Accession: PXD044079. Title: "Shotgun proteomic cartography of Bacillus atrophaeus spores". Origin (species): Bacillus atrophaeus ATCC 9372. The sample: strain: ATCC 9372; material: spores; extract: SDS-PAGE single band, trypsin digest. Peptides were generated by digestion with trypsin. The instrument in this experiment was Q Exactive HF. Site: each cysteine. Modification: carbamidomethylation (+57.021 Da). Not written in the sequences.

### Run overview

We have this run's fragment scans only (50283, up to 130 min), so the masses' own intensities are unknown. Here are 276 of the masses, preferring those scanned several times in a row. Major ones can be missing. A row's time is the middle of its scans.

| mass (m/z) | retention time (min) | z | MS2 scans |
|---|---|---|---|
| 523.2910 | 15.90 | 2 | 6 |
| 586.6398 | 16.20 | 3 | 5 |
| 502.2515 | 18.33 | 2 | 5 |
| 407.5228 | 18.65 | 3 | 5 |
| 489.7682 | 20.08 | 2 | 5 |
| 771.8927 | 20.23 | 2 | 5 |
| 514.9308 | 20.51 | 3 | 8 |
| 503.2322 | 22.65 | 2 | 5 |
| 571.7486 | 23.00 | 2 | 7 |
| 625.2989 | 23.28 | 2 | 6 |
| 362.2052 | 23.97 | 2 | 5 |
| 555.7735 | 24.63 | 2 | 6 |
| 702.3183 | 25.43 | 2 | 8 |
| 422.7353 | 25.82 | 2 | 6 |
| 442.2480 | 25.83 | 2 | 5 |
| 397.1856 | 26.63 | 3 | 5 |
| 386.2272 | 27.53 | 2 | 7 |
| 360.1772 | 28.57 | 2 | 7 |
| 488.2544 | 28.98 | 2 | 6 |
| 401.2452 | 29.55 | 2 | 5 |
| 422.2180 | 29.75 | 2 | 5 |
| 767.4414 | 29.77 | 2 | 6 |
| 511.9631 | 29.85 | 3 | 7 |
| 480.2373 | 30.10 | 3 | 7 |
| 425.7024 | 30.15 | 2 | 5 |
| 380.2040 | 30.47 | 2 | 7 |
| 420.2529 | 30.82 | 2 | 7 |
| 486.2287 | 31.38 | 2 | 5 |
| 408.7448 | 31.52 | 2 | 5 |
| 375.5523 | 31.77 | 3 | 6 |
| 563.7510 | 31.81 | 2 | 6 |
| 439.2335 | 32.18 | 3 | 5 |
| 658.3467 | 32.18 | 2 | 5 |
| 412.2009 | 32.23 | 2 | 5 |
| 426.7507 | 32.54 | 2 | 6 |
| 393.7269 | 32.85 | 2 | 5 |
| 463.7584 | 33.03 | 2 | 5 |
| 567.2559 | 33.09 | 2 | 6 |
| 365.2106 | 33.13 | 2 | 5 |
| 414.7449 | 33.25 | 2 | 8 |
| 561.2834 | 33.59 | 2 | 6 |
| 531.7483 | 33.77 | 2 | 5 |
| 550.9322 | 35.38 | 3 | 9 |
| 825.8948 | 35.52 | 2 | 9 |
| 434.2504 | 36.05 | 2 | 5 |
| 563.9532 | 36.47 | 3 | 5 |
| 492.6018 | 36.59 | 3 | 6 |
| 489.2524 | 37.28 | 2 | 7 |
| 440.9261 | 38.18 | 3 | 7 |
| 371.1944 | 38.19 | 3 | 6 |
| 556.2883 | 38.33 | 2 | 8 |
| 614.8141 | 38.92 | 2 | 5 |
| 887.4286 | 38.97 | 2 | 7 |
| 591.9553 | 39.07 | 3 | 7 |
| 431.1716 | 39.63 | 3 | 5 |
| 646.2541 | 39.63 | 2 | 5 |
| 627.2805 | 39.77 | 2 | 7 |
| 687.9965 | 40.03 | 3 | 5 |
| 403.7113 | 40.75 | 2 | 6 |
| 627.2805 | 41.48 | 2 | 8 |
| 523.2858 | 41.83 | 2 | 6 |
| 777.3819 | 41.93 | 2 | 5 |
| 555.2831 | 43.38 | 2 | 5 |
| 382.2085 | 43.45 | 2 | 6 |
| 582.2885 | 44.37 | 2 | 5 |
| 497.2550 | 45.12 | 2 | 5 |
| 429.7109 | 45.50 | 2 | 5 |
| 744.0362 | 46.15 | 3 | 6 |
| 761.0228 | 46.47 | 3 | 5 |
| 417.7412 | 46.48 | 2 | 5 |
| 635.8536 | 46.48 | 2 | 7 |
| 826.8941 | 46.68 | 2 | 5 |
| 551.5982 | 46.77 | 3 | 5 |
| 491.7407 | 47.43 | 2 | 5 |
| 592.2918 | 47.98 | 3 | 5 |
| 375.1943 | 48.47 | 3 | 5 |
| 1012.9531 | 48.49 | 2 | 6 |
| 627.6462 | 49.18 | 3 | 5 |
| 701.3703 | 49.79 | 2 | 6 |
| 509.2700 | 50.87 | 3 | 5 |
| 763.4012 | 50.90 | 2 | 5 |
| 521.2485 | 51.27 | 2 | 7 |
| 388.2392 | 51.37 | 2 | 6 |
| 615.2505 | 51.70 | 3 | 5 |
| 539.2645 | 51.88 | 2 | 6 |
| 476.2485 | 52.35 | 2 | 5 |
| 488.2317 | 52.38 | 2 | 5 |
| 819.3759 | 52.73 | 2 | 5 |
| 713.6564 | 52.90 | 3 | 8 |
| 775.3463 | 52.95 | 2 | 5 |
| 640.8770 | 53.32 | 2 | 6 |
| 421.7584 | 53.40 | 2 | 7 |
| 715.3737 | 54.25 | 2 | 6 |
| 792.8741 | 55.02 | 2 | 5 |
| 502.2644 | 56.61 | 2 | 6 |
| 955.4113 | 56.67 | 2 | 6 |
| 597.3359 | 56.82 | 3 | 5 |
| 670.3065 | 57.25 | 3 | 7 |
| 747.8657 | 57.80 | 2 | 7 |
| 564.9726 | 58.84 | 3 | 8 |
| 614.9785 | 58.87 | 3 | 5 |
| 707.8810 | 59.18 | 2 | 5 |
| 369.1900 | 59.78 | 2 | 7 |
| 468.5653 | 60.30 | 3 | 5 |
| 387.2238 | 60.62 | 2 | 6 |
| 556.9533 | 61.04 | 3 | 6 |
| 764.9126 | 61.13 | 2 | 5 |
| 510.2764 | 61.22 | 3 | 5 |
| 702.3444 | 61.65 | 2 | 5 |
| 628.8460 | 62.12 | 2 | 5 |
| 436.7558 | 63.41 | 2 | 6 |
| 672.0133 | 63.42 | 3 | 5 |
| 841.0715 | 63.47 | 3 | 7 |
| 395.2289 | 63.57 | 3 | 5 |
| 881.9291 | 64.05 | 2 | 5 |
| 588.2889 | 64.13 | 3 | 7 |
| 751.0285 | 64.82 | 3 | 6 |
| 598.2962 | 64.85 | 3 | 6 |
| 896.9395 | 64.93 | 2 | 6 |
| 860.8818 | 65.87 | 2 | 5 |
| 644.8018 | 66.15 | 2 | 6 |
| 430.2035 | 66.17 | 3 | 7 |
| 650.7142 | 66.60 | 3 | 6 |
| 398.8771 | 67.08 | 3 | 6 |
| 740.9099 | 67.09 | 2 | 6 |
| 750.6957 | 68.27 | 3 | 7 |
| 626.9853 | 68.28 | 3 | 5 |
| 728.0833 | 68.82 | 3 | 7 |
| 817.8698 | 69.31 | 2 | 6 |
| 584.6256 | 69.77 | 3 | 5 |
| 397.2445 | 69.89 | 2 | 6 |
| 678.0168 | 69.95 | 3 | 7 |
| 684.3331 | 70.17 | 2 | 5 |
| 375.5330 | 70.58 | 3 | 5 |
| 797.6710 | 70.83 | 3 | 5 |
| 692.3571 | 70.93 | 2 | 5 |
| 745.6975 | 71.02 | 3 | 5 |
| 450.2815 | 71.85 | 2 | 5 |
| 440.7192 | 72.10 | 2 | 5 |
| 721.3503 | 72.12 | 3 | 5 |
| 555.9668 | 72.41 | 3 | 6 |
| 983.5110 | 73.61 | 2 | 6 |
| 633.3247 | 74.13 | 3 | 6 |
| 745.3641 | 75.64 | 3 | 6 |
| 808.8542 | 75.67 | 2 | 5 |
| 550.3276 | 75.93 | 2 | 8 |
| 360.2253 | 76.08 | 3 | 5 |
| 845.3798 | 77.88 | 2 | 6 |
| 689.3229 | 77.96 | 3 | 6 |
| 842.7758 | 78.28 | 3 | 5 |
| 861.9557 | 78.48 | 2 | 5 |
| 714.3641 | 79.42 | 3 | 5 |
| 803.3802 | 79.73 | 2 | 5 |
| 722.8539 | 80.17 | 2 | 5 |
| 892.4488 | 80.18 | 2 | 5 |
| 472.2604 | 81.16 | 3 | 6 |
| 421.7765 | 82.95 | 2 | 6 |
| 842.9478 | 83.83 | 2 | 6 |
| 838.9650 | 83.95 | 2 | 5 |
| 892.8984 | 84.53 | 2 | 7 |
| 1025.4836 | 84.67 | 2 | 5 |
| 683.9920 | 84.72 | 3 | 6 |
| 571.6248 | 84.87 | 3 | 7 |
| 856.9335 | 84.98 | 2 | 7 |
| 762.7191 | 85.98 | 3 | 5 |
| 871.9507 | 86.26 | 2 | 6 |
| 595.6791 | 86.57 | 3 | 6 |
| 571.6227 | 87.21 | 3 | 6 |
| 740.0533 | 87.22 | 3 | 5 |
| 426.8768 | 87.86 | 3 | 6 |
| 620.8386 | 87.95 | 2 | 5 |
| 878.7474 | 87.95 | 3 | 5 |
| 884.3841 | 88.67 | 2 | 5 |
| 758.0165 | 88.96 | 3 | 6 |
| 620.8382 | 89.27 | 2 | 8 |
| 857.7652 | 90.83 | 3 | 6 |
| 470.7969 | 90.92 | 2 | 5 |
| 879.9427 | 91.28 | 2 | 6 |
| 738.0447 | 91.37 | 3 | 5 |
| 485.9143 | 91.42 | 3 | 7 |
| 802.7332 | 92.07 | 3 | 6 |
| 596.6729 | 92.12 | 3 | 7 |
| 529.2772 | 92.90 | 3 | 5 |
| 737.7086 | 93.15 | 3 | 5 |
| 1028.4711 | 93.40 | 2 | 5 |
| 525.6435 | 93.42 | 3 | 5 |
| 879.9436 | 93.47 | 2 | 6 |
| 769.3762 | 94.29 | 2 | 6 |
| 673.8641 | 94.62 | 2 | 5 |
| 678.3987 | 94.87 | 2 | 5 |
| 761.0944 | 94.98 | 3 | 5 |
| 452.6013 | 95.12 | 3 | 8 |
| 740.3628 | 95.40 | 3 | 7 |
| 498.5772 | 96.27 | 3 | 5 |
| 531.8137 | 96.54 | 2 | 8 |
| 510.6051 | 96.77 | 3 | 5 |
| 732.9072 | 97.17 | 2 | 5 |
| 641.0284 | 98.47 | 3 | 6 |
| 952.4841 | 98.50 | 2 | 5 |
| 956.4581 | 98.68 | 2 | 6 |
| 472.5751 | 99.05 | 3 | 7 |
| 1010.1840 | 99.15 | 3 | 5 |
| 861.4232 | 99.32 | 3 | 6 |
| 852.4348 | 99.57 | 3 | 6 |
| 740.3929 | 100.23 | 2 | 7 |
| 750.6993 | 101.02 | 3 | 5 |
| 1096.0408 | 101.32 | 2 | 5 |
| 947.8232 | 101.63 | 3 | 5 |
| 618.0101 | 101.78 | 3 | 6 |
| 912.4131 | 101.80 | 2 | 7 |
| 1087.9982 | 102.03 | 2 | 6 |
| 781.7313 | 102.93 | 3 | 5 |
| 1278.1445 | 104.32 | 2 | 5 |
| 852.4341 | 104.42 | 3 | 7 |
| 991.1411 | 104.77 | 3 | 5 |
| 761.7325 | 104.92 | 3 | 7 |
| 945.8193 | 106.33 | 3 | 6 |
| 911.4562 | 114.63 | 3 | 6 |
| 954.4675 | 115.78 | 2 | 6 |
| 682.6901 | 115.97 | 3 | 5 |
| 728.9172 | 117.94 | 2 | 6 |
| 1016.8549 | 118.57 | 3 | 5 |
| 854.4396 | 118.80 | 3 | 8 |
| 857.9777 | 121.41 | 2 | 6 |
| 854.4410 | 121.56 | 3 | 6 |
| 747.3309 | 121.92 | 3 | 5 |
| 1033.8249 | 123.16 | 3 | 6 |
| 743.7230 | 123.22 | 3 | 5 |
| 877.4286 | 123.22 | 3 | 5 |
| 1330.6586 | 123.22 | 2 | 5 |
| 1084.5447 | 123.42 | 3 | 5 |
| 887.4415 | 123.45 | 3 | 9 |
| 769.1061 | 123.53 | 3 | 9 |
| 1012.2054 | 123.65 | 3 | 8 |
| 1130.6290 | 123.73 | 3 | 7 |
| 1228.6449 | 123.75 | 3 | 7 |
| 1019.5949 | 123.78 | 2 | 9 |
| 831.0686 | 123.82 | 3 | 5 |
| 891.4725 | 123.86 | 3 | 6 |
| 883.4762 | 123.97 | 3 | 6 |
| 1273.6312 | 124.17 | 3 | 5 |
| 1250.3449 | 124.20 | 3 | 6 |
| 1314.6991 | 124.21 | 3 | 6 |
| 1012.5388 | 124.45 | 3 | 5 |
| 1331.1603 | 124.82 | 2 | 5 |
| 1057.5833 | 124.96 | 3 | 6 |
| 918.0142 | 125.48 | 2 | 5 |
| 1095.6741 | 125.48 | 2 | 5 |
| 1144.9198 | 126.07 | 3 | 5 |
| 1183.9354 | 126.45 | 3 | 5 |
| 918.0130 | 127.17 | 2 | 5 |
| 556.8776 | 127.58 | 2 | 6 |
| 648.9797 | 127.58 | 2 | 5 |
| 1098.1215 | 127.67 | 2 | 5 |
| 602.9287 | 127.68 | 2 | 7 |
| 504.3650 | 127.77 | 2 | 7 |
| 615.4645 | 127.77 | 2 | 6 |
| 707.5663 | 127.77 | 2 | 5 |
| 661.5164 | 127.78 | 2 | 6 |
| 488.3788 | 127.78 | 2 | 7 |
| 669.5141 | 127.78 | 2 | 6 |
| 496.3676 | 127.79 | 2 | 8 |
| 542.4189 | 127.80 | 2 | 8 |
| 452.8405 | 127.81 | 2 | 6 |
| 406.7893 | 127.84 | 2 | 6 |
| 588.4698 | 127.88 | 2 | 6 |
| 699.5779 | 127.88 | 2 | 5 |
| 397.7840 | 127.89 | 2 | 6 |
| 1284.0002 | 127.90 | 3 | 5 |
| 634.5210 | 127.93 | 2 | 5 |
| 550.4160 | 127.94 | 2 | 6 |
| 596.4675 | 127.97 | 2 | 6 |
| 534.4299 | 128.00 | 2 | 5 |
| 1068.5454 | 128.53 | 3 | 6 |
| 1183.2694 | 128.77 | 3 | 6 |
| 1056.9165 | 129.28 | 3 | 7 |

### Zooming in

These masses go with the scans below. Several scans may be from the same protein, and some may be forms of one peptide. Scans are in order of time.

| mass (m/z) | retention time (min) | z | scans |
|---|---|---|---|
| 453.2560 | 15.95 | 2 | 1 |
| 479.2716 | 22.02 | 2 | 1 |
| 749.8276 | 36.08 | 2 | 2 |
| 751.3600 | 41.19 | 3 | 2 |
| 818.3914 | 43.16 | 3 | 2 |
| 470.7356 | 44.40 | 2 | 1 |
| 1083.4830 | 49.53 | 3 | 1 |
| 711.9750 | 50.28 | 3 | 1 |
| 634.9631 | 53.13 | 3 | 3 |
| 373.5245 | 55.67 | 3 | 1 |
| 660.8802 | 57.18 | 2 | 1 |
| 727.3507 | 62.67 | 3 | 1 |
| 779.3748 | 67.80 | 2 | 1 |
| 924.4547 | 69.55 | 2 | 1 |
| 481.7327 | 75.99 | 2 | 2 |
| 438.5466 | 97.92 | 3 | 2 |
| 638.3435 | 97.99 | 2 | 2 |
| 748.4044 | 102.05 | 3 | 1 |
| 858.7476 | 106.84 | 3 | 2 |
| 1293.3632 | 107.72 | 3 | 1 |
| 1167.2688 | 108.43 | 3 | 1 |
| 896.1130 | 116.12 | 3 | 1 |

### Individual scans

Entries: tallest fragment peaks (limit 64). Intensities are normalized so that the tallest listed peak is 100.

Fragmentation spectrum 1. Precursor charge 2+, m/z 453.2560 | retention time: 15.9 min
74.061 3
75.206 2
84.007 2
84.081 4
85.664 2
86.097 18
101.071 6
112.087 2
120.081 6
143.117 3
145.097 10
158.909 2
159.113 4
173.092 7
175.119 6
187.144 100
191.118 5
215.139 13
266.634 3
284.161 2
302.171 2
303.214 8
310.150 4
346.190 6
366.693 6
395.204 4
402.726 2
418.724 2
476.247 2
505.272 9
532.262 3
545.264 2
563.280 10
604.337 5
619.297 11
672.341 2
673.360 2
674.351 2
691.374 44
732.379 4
Interpreted peaks: 187.144 = a2, 691.374 = y6, 86.097 = imm(L/I), 215.139 = b2, 505.272 = y4, 303.214 = y2, 346.190 = y6++, 604.337 = y5, 84.081 = imm(K-NH3), 74.061 = a1, 284.161 = b3-H2O, 673.360 = y6-H2O, 674.351 = y6-NH3, 302.171 = b3, 112.087 = imm(R-NH3)
Candidates, best first: {"TISVSDRK": 0.99}

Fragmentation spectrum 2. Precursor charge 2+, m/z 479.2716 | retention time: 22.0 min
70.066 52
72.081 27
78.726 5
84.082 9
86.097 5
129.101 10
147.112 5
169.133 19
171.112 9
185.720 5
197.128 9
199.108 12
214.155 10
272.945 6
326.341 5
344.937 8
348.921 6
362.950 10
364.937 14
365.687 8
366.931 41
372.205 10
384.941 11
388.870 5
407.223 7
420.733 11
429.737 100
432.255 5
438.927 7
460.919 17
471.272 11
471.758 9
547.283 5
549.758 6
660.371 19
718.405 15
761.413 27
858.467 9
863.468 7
Interpreted peaks: 429.737 = y7++, 70.066 = imm(P), 72.081 = imm(V), 761.413 = y6, 660.371 = y5, 169.133 = a2, 199.108 = int. PT, 420.733 = y7-H2O++, 372.205 = y6-H2O++, 129.101 = y1-H2O, 84.082 = imm(K-NH3), 197.128 = b2, 171.112 = int. PT-CO, 858.467 = y7, 147.112 = y1, 547.283 = y4, 86.097 = imm(L/I), 432.255 = y3
Candidates, best first: {"VPTIDREK": 0.99}

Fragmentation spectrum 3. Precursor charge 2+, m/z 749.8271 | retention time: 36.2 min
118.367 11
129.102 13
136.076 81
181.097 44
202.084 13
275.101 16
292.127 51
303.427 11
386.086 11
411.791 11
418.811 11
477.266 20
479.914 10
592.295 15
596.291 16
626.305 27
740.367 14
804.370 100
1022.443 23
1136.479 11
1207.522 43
Interpreted peaks: 804.370 = y7, 136.076 = imm(Y), 292.127 = b2, 1207.522 = y11, 1022.443 = y9, 477.266 = y4, 275.101 = b2-NH3, 592.295 = y5, 129.102 = y1-H2O, 1136.479 = y10
Candidates, best first: {"YQANSMPDDTQTK": 0.99}

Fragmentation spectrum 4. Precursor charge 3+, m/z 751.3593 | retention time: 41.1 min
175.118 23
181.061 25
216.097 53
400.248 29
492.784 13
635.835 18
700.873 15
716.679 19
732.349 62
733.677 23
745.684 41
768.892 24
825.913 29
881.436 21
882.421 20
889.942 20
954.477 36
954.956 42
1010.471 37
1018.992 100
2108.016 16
Interpreted peaks: 1018.992 = y16++, 216.097 = b2, 745.684 = p-NH3+++, 1010.471 = y16-NH3++, 954.477 = y15++, 400.248 = y6++, 825.913 = y13++, 768.892 = y12++, 175.118 = y1, 881.436 = y14-NH3++, 889.942 = y14++, 635.835 = y10++
Candidates, best first: {"SQEEQNHEELNDQLQVRR": 0.90}

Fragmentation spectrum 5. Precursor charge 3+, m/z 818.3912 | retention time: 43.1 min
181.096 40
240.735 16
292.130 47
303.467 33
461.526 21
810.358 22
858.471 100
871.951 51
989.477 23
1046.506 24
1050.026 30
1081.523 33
Interpreted peaks: 858.471 = y7, 871.951 = y15++, 292.130 = b2, 1081.523 = y19++
Candidates, best first: {"YQANSM[Oxidation]PDDTQTKVPTIDREK": 0.60}

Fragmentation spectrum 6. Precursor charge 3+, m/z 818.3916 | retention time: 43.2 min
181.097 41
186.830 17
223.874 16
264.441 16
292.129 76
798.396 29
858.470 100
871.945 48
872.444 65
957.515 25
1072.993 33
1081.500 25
Interpreted peaks: 858.470 = y7, 292.129 = b2, 872.444 = y15++ isotope, 871.945 = y15++, 1072.993 = y19-NH3++
Candidates, best first: {"YQANSM[Oxidation]PDDTQTKVPTIDREK": 0.60}

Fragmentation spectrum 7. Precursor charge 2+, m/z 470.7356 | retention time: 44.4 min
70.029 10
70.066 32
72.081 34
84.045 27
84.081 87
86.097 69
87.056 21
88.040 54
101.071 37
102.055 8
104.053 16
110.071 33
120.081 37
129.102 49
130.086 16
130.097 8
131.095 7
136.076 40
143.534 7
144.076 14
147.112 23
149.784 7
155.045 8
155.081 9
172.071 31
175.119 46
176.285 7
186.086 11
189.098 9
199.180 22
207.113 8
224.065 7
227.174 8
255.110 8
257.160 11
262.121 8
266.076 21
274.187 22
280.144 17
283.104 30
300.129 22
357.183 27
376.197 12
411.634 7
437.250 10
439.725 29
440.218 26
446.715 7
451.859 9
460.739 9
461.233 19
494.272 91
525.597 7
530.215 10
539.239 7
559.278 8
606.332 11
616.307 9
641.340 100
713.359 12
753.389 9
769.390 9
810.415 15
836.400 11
Interpreted peaks: 641.340 = y5, 494.272 = y4, 175.119 = y1, 136.076 = imm(Y), 120.081 = imm(F), 101.071 = imm(Q), 72.081 = imm(V), 172.071 = b2, 283.104 = b3-NH3, 84.045 = imm(Q-NH3), 300.129 = b3, 274.187 = y2, 87.056 = a1, 144.076 = a2, 257.160 = y2-NH3, 437.250 = y3, 769.390 = y6, 155.045 = b2-NH3
Candidates, best first: {"NGQFGYVR": 0.99}

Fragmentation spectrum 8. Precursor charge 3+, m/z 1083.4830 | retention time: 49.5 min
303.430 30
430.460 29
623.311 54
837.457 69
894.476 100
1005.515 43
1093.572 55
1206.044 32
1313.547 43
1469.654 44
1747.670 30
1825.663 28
Interpreted peaks: 894.476 = y8, 837.457 = y7, 1093.572 = y10, 623.311 = b7, 1005.515 = y9-NH3, 1313.547 = y24++
Candidates, best first: {"SPQGGPVSEDENANGETDQDQAQGPLQTNHK": 0.60}

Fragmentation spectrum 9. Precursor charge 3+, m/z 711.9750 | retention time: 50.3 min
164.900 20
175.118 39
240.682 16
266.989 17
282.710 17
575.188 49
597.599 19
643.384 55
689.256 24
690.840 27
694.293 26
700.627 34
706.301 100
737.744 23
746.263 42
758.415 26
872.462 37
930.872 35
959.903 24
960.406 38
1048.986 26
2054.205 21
Interpreted peaks: 706.301 = p-NH3+++, 643.384 = y5, 575.188 = b9++, 746.263 = b12++, 175.118 = y1, 960.406 = y15++ isotope, 872.462 = y7, 930.872 = b15++, 690.840 = y11++, 758.415 = y6, 959.903 = y15++, 737.744 = b12-NH3++
Candidates, best first: {"SQEEQNHEELNDQLQVR with a calcium ion in place of two protons (+37.947 Da); the site is not settled": 0.90}

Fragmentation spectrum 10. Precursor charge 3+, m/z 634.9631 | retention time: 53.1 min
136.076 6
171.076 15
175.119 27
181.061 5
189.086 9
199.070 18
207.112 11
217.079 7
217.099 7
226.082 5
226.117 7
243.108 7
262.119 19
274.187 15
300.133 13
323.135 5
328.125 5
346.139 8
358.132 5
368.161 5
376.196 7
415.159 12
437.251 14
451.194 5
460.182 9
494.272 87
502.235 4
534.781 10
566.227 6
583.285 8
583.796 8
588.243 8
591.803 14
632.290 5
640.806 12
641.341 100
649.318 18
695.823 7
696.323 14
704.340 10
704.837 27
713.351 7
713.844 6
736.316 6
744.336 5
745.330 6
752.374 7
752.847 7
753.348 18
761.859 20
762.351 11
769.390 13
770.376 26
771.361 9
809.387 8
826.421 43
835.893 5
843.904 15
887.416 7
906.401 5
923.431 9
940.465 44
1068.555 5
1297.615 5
Relative to scan 7, this peptide measures about 962.41 Da heavier. The peaks in common include scan 7's y1, y2, y3, y4, y5 and y6.
Interpreted peaks: 641.341 = y5, 494.272 = y4, 940.465 = y8, 826.421 = y7, 175.119 = y1, 704.837 = y12-NH3++, 770.376 = y13++, 761.859 = y13-NH3++, 262.119 = int. FN, 199.070 = b2-H2O, 649.318 = y11++, 843.904 = y14++, 274.187 = y2, 437.251 = y3, 591.803 = y10++, 769.390 = y6, 640.806 = y11-NH3++, 704.340 = y12-H2O++, 534.781 = y9++, 460.182 = b4-H2O, 189.086 = a2, 923.431 = y8-NH3, 583.285 = y10-NH3++, 588.243 = b5-H2O, 346.139 = b3-H2O, 809.387 = y7-NH3, 217.079 = b2, 243.108 = int. NQ, 752.374 = y6-NH3, 713.351 = y12++, 887.416 = y15++, 136.076 = imm(Y), 368.161 = int. FGY, 1068.555 = y9, 1297.615 = y11
Candidates, best first: {"ESFNQDNKNGQFGYVR": 0.99}

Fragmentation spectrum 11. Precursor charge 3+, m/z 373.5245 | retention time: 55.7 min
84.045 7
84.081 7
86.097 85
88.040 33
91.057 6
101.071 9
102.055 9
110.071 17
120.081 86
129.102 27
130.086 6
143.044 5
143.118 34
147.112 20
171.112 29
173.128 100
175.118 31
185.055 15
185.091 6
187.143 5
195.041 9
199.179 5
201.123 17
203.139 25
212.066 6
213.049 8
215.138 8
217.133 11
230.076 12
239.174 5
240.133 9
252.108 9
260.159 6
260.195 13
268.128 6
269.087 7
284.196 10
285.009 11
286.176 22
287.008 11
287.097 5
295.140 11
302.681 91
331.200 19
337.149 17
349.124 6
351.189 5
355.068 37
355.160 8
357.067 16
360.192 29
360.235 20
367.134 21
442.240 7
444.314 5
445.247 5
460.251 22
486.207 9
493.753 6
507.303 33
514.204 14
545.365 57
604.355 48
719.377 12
Interpreted peaks: 302.681 = y5++, 120.081 = imm(F), 86.097 = imm(L/I), 604.355 = y5, 143.118 = int. GI-CO, 88.040 = a1, 507.303 = y4, 175.118 = y1, 171.112 = int. GI, 360.192 = y6++, 360.235 = y3, 230.076 = b2, 719.377 = y6, 213.049 = b2-NH3, 269.087 = b3-H2O, 84.081 = imm(K-NH3), 212.066 = b2-H2O, 493.753 = y9-NH3++, 351.189 = y6-H2O++, 445.247 = y8++, 287.097 = b3
Candidates, best first: {"DNGIDPFGKR": 0.99}

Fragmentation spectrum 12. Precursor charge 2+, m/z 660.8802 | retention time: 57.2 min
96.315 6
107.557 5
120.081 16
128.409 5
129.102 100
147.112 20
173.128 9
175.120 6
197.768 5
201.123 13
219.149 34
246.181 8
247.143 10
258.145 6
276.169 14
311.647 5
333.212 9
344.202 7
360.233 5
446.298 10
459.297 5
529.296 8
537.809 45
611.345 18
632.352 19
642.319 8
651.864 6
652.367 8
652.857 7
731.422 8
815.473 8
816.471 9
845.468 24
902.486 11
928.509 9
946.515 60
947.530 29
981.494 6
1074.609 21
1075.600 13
Interpreted peaks: 129.102 = y1-H2O, 946.515 = y9, 537.809 = y10++, 219.149 = a2, 845.468 = y8, 1074.609 = y10, 147.112 = y1, 632.352 = y6, 611.345 = y11++, 120.081 = imm(F), 276.169 = int. FK, 201.123 = int. LS, 446.298 = y4, 247.143 = b2, 333.212 = y3, 928.509 = y9-H2O, 173.128 = int. LS-CO, 652.367 = p-NH3++, 731.422 = y7, 246.181 = y2, 651.864 = p-H2O++
Candidates, best first: {"VFKTNVGELSVK": 0.99}

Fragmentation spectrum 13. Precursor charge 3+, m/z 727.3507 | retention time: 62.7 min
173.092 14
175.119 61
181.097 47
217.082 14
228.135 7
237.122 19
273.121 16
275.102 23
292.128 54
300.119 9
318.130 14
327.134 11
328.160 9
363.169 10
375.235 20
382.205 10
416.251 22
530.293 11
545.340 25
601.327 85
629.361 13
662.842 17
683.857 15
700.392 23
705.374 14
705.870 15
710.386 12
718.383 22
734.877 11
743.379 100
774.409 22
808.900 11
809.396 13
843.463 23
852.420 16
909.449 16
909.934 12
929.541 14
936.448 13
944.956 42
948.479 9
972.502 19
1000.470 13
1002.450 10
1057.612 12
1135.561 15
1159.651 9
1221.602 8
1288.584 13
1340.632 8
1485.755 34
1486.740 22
Interpreted peaks: 743.379 = y13++, 601.327 = y5, 175.119 = y1, 292.128 = b2, 944.956 = y17++, 1485.755 = y13, 700.392 = y6, 275.102 = b2-NH3, 909.449 = y16++, 852.420 = y15++, 273.121 = y2-NH3, 929.541 = y8, 217.082 = int. DT, 936.448 = y17-NH3++, 809.396 = y14++ isotope, 1000.470 = y18-NH3++, 1057.612 = y9, 734.877 = y13-NH3++, 808.900 = y14++, 363.169 = b3
Candidates, best first: {"YQANSMPDDTQTKVPTIDR": 0.99}

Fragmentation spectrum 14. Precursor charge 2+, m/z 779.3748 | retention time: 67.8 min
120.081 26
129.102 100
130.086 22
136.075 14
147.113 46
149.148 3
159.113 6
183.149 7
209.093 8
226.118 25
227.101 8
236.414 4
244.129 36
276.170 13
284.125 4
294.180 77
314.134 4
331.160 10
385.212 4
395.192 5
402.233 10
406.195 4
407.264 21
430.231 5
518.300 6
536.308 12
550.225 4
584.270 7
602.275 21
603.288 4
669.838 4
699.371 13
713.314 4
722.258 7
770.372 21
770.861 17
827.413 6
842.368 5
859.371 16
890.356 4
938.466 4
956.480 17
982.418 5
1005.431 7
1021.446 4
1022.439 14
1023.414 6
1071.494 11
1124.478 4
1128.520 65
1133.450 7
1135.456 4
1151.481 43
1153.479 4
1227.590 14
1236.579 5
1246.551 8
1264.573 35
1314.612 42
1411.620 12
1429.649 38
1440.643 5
Interpreted peaks: 129.102 = y1-H2O, 294.180 = y2, 1128.520 = y9, 147.113 = y1, 1151.481 = b10, 1314.612 = y11, 1429.649 = y12, 244.129 = b2, 1264.573 = b11, 120.081 = imm(F), 226.118 = b2-H2O, 130.086 = y1-NH3, 602.275 = b6, 407.264 = y3, 770.372 = p-H2O++, 770.861 = p-NH3++, 956.480 = y7, 859.371 = b8, 1227.590 = y10, 1022.439 = b9, 136.075 = imm(Y), 276.170 = y2-H2O, 699.371 = y5, 536.308 = y4, 1411.620 = b12, 1071.494 = y8, 331.160 = b3, 402.233 = a4, 1246.551 = b11-H2O, 227.101 = b2-NH3, 584.270 = b6-H2O, 518.300 = y4-H2O, 430.231 = b4, 1236.579 = a11, 938.466 = y7-H2O, 314.134 = b3-NH3, 406.195 = int. YEI, 713.314 = b7-H2O
Candidates, best first: {"KDSVGDEQYEIFK": 0.99}

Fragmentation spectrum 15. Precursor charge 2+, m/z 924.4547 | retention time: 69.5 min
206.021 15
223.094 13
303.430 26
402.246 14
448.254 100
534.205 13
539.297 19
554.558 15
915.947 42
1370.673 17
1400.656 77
Interpreted peaks: 448.254 = y4, 1400.656 = b12, 915.947 = p-NH3++
Candidates, best first: {"DKMNQLRDNGIDPFGK": 0.60}

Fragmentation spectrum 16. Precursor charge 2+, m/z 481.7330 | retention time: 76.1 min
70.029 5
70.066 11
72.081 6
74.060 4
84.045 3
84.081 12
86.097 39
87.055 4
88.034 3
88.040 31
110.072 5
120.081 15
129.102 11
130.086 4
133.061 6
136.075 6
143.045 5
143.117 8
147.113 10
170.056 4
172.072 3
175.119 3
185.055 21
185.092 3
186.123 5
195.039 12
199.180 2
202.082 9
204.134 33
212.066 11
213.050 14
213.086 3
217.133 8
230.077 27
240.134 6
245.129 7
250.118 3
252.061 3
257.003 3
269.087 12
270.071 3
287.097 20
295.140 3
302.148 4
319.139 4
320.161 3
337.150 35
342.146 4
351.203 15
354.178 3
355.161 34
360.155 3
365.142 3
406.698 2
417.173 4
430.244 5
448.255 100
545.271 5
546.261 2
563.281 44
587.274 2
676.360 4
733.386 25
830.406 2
Compared with scan 11, the neutral mass is about 156.10 Da lighter. Shared peaks include that scan's b2 and b3. Shifted by that mass: that scan's y3 to 204.134 (y2 here), y4 to 351.203 (y3 here), y5 to 448.255 (y4 here), y6 to 563.281 (y5 here).
Interpreted peaks: 448.255 = y4, 563.281 = y5, 86.097 = imm(L/I), 204.134 = y2, 88.040 = a1, 230.077 = b2, 733.386 = y7, 287.097 = b3, 120.081 = imm(F), 351.203 = y3, 213.050 = b2-NH3, 269.087 = b3-H2O, 84.081 = imm(K-NH3), 129.102 = y1-H2O, 212.066 = b2-H2O, 70.066 = imm(P), 147.113 = y1, 202.082 = a2, 217.133 = int. PF-CO, 245.129 = int. PF, 545.271 = y5-H2O, 430.244 = y4-H2O, 186.123 = y2-H2O, 676.360 = y6, 130.086 = y1-NH3, 87.055 = imm(N), 302.148 = int. PFG, 417.173 = int. DPFG, 213.086 = int. DP, 270.071 = b3-NH3, 360.155 = int. DPF, 185.092 = int. DP-CO, 172.072 = int. NG, 830.406 = y8-NH3
Candidates, best first: {"DNGIDPFGK": 0.99}

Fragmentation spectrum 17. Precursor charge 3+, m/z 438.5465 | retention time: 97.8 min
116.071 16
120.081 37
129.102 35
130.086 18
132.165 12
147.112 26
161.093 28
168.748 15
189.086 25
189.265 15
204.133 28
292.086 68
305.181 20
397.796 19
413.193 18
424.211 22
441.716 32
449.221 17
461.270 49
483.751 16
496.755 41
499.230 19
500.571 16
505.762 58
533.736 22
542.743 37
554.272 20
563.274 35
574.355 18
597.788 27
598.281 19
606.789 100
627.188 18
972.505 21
Interpreted peaks: 606.789 = y12++, 505.762 = y10++, 461.270 = y5, 496.755 = y10-H2O++, 129.102 = y1-H2O, 563.274 = y11++, 204.133 = y2, 161.093 = a2, 597.788 = y12-H2O++, 147.112 = y1, 189.086 = b2, 305.181 = y3, 554.272 = y11-H2O++, 598.281 = y12-NH3++, 574.355 = y6, 627.188 = b6, 130.086 = y1-NH3, 449.221 = y9++
Candidates, best first: {"TSDLGDLIGVTGK, carrying a calcium ion in place of two protons (+37.947 Da) at an undetermined site": 0.90}

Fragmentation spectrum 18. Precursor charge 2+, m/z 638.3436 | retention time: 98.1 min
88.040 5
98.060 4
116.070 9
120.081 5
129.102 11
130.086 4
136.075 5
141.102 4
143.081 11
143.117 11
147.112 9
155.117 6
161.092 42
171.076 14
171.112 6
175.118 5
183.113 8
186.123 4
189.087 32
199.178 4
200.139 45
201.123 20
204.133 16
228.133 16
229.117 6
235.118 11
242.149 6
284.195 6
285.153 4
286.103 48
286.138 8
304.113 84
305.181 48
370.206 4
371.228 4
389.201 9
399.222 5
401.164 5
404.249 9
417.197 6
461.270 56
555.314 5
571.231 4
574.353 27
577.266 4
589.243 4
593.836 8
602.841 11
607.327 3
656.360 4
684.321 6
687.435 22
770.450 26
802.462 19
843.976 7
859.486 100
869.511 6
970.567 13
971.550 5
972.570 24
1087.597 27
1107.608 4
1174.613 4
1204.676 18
Relative to scan 17, the neutral mass is about 37.95 Da lighter. The peaks in common include scan 17's b2, y1, y2, y3, y5 and y6. Shifted by that mass: that scan's b6 to 589.243.
Interpreted peaks: 859.486 = y9, 304.113 = b3, 461.270 = y5, 286.103 = b3-H2O, 305.181 = y3, 161.092 = a2, 189.087 = b2, 574.353 = y6, 1087.597 = y11, 972.570 = y10, 687.435 = y7, 201.123 = int. VT, 802.462 = y8, 204.133 = y2, 171.076 = b2-H2O, 129.102 = y1-H2O, 143.117 = int. LG-CO, 389.201 = a4, 404.249 = y4, 147.112 = y1, 286.138 = int. DLG, 183.113 = int. VT-H2O, 284.195 = int. LIG, 417.197 = b4, 229.117 = int. DL, 684.321 = b7-H2O, 171.112 = int. LG, 88.040 = imm(D), 399.222 = int. LGDL, 401.164 = int. DLGD, 589.243 = b6, 186.123 = y2-H2O, 571.231 = b6-H2O, 130.086 = y1-NH3, 371.228 = int. IGVT
Candidates, best first: {"TSDLGDLIGVTGK": 0.99}
Probable co-eluting peptide: NIGALAGLPHTVPAITVNR (3+), giving 175.118 = y1, 228.133 = b2, 285.153 = b3, 770.450 = y7, 869.511 = y8, 970.567 = y9, 1204.676 = y11

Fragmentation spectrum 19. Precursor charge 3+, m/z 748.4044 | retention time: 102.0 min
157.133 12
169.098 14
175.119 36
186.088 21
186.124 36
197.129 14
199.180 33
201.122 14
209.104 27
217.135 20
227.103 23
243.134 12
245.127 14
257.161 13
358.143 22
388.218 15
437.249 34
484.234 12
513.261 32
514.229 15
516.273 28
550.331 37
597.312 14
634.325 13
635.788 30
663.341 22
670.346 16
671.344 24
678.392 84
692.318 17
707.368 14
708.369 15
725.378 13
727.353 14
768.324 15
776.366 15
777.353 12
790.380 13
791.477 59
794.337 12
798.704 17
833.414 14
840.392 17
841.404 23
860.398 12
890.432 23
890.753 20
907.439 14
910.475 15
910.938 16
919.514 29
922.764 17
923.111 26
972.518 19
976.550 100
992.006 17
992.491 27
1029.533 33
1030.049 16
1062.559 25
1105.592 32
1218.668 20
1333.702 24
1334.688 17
Interpreted peaks: 976.550 = y8, 678.392 = y5, 791.477 = y6, 550.331 = y4, 175.119 = y1, 186.124 = b2, 437.249 = y3, 1029.533 = y18++, 513.261 = b10++, 1105.592 = y9, 1333.702 = y11, 1218.668 = y10, 910.475 = b9, 169.098 = b2-NH3, 257.161 = b3, 634.325 = b12++
Candidates, best first: {"GKAGFAHLQDLEGQIQIYVR": 0.99}

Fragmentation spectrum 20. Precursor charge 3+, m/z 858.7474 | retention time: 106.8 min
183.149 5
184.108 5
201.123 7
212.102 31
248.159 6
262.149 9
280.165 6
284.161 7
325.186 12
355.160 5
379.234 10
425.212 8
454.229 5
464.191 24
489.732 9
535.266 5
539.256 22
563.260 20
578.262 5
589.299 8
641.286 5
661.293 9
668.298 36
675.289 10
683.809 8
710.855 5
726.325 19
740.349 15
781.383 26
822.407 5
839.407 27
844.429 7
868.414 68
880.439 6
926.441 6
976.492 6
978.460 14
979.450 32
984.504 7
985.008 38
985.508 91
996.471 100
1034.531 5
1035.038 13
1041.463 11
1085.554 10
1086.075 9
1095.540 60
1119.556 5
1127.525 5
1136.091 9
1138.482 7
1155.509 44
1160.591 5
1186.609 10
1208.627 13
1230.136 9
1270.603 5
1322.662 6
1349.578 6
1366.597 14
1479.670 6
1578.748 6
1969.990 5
Interpreted peaks: 996.471 = y8, 868.414 = y7, 1095.540 = y9, 1155.509 = b9, 668.298 = y5, 979.450 = y8-NH3, 212.102 = int. NP, 839.407 = b6, 781.383 = y6, 464.191 = b3, 539.256 = y4, 563.260 = b4, 726.325 = b5, 740.349 = b12++, 978.460 = y8-H2O, 1366.597 = b11, 1208.627 = y10, 325.186 = int. PNL, 1041.463 = b8, 675.289 = b11-NH3++, 489.732 = y8-H2O++, 262.149 = y2, 683.809 = b11++, 425.212 = y3, 1138.482 = b9-NH3, 201.123 = int. IS, 926.441 = b7, 1349.578 = b11-NH3, 1578.748 = b13, 1322.662 = y11, 1479.670 = b12, 184.108 = int. NP-CO, 578.262 = b9++, 535.266 = a4
Candidates, best first: {"YYHVYISDNPNLVQSIENYSR": 0.99}

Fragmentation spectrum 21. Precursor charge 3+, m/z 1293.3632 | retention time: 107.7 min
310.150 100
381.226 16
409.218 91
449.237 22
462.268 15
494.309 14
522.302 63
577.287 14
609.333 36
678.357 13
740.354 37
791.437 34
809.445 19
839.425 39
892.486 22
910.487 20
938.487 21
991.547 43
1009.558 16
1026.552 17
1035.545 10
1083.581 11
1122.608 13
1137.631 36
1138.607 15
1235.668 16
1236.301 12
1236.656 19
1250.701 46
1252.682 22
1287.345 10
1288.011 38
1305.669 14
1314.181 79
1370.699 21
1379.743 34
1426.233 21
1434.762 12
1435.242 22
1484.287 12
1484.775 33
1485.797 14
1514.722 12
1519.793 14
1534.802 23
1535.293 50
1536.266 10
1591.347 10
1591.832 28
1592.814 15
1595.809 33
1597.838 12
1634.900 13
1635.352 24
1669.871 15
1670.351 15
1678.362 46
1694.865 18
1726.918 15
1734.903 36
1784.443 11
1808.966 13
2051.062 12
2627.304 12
Interpreted peaks: 310.150 = b3, 409.218 = b4, 1314.181 = y24++, 522.302 = b5, 1535.293 = y28++ isotope, 1678.362 = y31++, 1250.701 = b12, 991.547 = b10-H2O, 839.425 = y7, 740.354 = y6, 1137.631 = b11, 1734.903 = y32++, 609.333 = b6, 1379.743 = y12, 791.437 = b8-H2O, 1595.809 = y14, 1534.802 = y28++, 892.486 = b9-H2O, 449.237 = y4, 1370.699 = y25++, 1426.233 = y26-NH3++, 938.487 = y8, 910.487 = b9, 809.445 = b8, 1694.865 = y15, 1026.552 = b20-H2O++, 1009.558 = b10, 1138.607 = y21-H2O++, 1669.871 = y31-NH3++, 1305.669 = y24-NH3++, 1519.793 = b29++, 577.287 = y5, 678.357 = b7-H2O, 1122.608 = y10, 1808.966 = b17-H2O, 1634.900 = y30++, 2627.304 = y24, 2051.062 = y19, 1434.762 = y26++, 1484.287 = y27++, 1784.443 = y33++, 1083.581 = y20++, 1287.345 = p-NH3+++, 1035.545 = b20++, 1591.347 = y29++
Candidates, best first: {"TAHVISSLTVQLPHVQDAATLVTDKEALVVYQTNSK at M+1": 0.99}

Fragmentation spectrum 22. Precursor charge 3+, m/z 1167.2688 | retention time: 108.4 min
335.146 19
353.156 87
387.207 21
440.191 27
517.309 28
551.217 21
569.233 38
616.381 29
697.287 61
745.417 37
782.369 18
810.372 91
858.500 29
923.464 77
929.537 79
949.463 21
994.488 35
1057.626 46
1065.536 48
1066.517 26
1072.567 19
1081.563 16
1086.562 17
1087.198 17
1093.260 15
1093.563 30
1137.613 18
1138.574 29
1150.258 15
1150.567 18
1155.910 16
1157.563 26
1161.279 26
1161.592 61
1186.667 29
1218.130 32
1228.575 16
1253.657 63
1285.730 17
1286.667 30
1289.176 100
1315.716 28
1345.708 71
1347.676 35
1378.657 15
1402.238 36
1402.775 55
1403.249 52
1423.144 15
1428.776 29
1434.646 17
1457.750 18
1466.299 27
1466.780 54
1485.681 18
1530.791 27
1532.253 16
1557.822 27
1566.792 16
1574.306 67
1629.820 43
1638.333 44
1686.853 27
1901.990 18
Interpreted peaks: 1289.176 = y23++, 810.372 = b7, 353.156 = b3, 929.537 = y9, 923.464 = b8, 1345.708 = y24++, 1574.306 = y28++, 1253.657 = y22++, 1161.592 = p-NH3+++, 697.287 = b6, 1065.536 = b10, 1057.626 = y10, 1638.333 = y29++, 1629.820 = y29-NH3++, 569.233 = b5, 745.417 = y7, 1402.238 = y25++, 994.488 = b9, 1218.130 = y21++, 858.500 = y8, 616.381 = y6, 1186.667 = y11, 1315.716 = y12, 517.309 = y5, 440.191 = b4, 1530.791 = y27++, 1557.822 = y14, 1466.299 = y26++, 1161.279 = p-H2O+++, 1157.563 = b20++, 551.217 = b5-H2O, 1072.567 = y19++, 335.146 = b3-H2O, 1457.750 = y26-NH3++, 1901.990 = y17, 1485.681 = b13, 1228.575 = b11
Candidates, best first: {"SHQSEQIIAAYQELSKEELEEKAIEVTIAGR": 0.99}

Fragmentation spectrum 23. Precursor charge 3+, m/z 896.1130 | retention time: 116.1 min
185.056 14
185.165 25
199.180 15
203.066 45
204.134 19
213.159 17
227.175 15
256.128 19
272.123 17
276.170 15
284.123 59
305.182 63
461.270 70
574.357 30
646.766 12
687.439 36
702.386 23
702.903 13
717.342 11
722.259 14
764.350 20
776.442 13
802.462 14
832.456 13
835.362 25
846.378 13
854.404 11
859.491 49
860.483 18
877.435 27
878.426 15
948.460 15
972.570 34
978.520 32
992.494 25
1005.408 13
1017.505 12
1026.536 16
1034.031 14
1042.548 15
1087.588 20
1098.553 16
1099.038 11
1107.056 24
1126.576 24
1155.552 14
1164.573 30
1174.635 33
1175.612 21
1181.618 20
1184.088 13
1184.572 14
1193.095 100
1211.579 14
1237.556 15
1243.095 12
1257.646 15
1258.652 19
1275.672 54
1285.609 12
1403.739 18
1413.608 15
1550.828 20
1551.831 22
Relative to scan 18, the neutral mass is about 1410.64 Da heavier. The peaks in common include scan 18's y3, y5, y6, y7, y8, y9, y10 and y11.
Interpreted peaks: 1193.095 = y22++, 461.270 = y5, 305.182 = y3, 284.123 = b3-H2O, 1275.672 = y13, 859.491 = y9, 203.066 = b2, 687.439 = y7, 972.570 = y10, 1174.635 = y12, 978.520 = y18++, 574.357 = y6, 1164.573 = y21++, 1107.056 = y20++, 702.386 = y14++, 1551.831 = y15 isotope, 1087.588 = y11, 1550.828 = y15, 204.134 = y2, 1258.652 = y13-NH3, 272.123 = int. VGD, 1098.553 = y20-NH3++, 199.180 = int. LI-CO, 227.175 = int. LI, 1257.646 = y13-H2O, 276.170 = int. FK, 1042.548 = y19++, 1184.572 = y22-NH3++, 1034.031 = y19-NH3++, 185.056 = b2-H2O, 802.462 = y8, 832.456 = y16++, 1184.088 = y22-H2O++
Candidates, best first: {"DSVGDEQYEIFKTSDLGDLIGVTGK": 0.90}

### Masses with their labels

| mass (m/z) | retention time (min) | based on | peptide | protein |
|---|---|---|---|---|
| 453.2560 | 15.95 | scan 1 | TISVSDRK | Lipoprotein (A0ABM5M0W3) |
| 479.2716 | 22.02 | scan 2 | VPTIDREK | Lipoprotein (A0ABM5M0W3) |
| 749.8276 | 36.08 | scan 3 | YQANSMPDDTQTK | Lipoprotein (A0ABM5M0W3) |
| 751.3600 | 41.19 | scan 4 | SQEEQNHEELNDQLQVRR | lysS |
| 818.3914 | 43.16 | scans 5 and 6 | YQANSM[Oxidation]PDDTQTKVPTIDREK (uncertain) | Lipoprotein (A0ABM5M0W3), if the peptide is right |
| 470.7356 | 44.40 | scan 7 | NGQFGYVR | Lipoprotein (A0ABM5M0W3) |
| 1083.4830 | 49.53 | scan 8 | SPQGGPVSEDENANGETDQDQAQGPLQTNHK (uncertain) | Lipoprotein (A0ABM5M0W3), if the peptide is right |
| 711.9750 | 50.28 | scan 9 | SQEEQNHEELNDQLQVR, carrying a calcium ion in place of two protons (+37.947 Da) at an undetermined site | lysS |
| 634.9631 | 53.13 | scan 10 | ESFNQDNKNGQFGYVR | Lipoprotein (A0ABM5M0W3) |
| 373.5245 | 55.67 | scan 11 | DNGIDPFGKR | lysS |
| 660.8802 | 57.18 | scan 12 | VFKTNVGELSVK | lysS |
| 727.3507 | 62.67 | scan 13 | YQANSMPDDTQTKVPTIDR | Lipoprotein (A0ABM5M0W3) |
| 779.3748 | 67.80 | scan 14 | KDSVGDEQYEIFK | lysS |
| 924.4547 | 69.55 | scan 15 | DKMNQLRDNGIDPFGK (uncertain) | lysS, if the peptide is right |
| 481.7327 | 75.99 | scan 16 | DNGIDPFGK | lysS |
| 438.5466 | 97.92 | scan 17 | TSDLGDLIGVTGK with a calcium ion in place of two protons (+37.947 Da); the site is not settled | lysS |
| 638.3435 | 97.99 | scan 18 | TSDLGDLIGVTGK | lysS |
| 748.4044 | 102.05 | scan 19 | GKAGFAHLQDLEGQIQIYVR | lysS |
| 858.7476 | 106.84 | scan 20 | YYHVYISDNPNLVQSIENYSR | Lipoprotein (A0ABM5M0W3) |
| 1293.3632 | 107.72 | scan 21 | TAHVISSLTVQLPHVQDAATLVTDKEALVVYQTNSK at M+1 | Lipoprotein (A0ABM5M0W3) |
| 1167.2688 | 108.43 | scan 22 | SHQSEQIIAAYQELSKEELEEKAIEVTIAGR | lysS |
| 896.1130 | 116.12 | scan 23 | DSVGDEQYEIFKTSDLGDLIGVTGK | lysS |

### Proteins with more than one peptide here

- Scans 1, 2, 3, 7, 10, 13, 20 and 21: 8 peptides of Lipoprotein (BATR1942_13985, A0ABM5M0W3). These scans cover residues 40-120 and 140-160 of its 212 residues. Scans 5, 6 and 8 may belong here too.
- Scans 4, 9, 11, 12, 14, 16, 17, 18, 19, 22 and 23: 10 peptides of Lysine--tRNA ligase (lysS, A0ABN3ZEX4). These scans cover residues 2-19, 27-36, 40-70 and 78-135 of its 499 residues. Scan 15 may belong here too.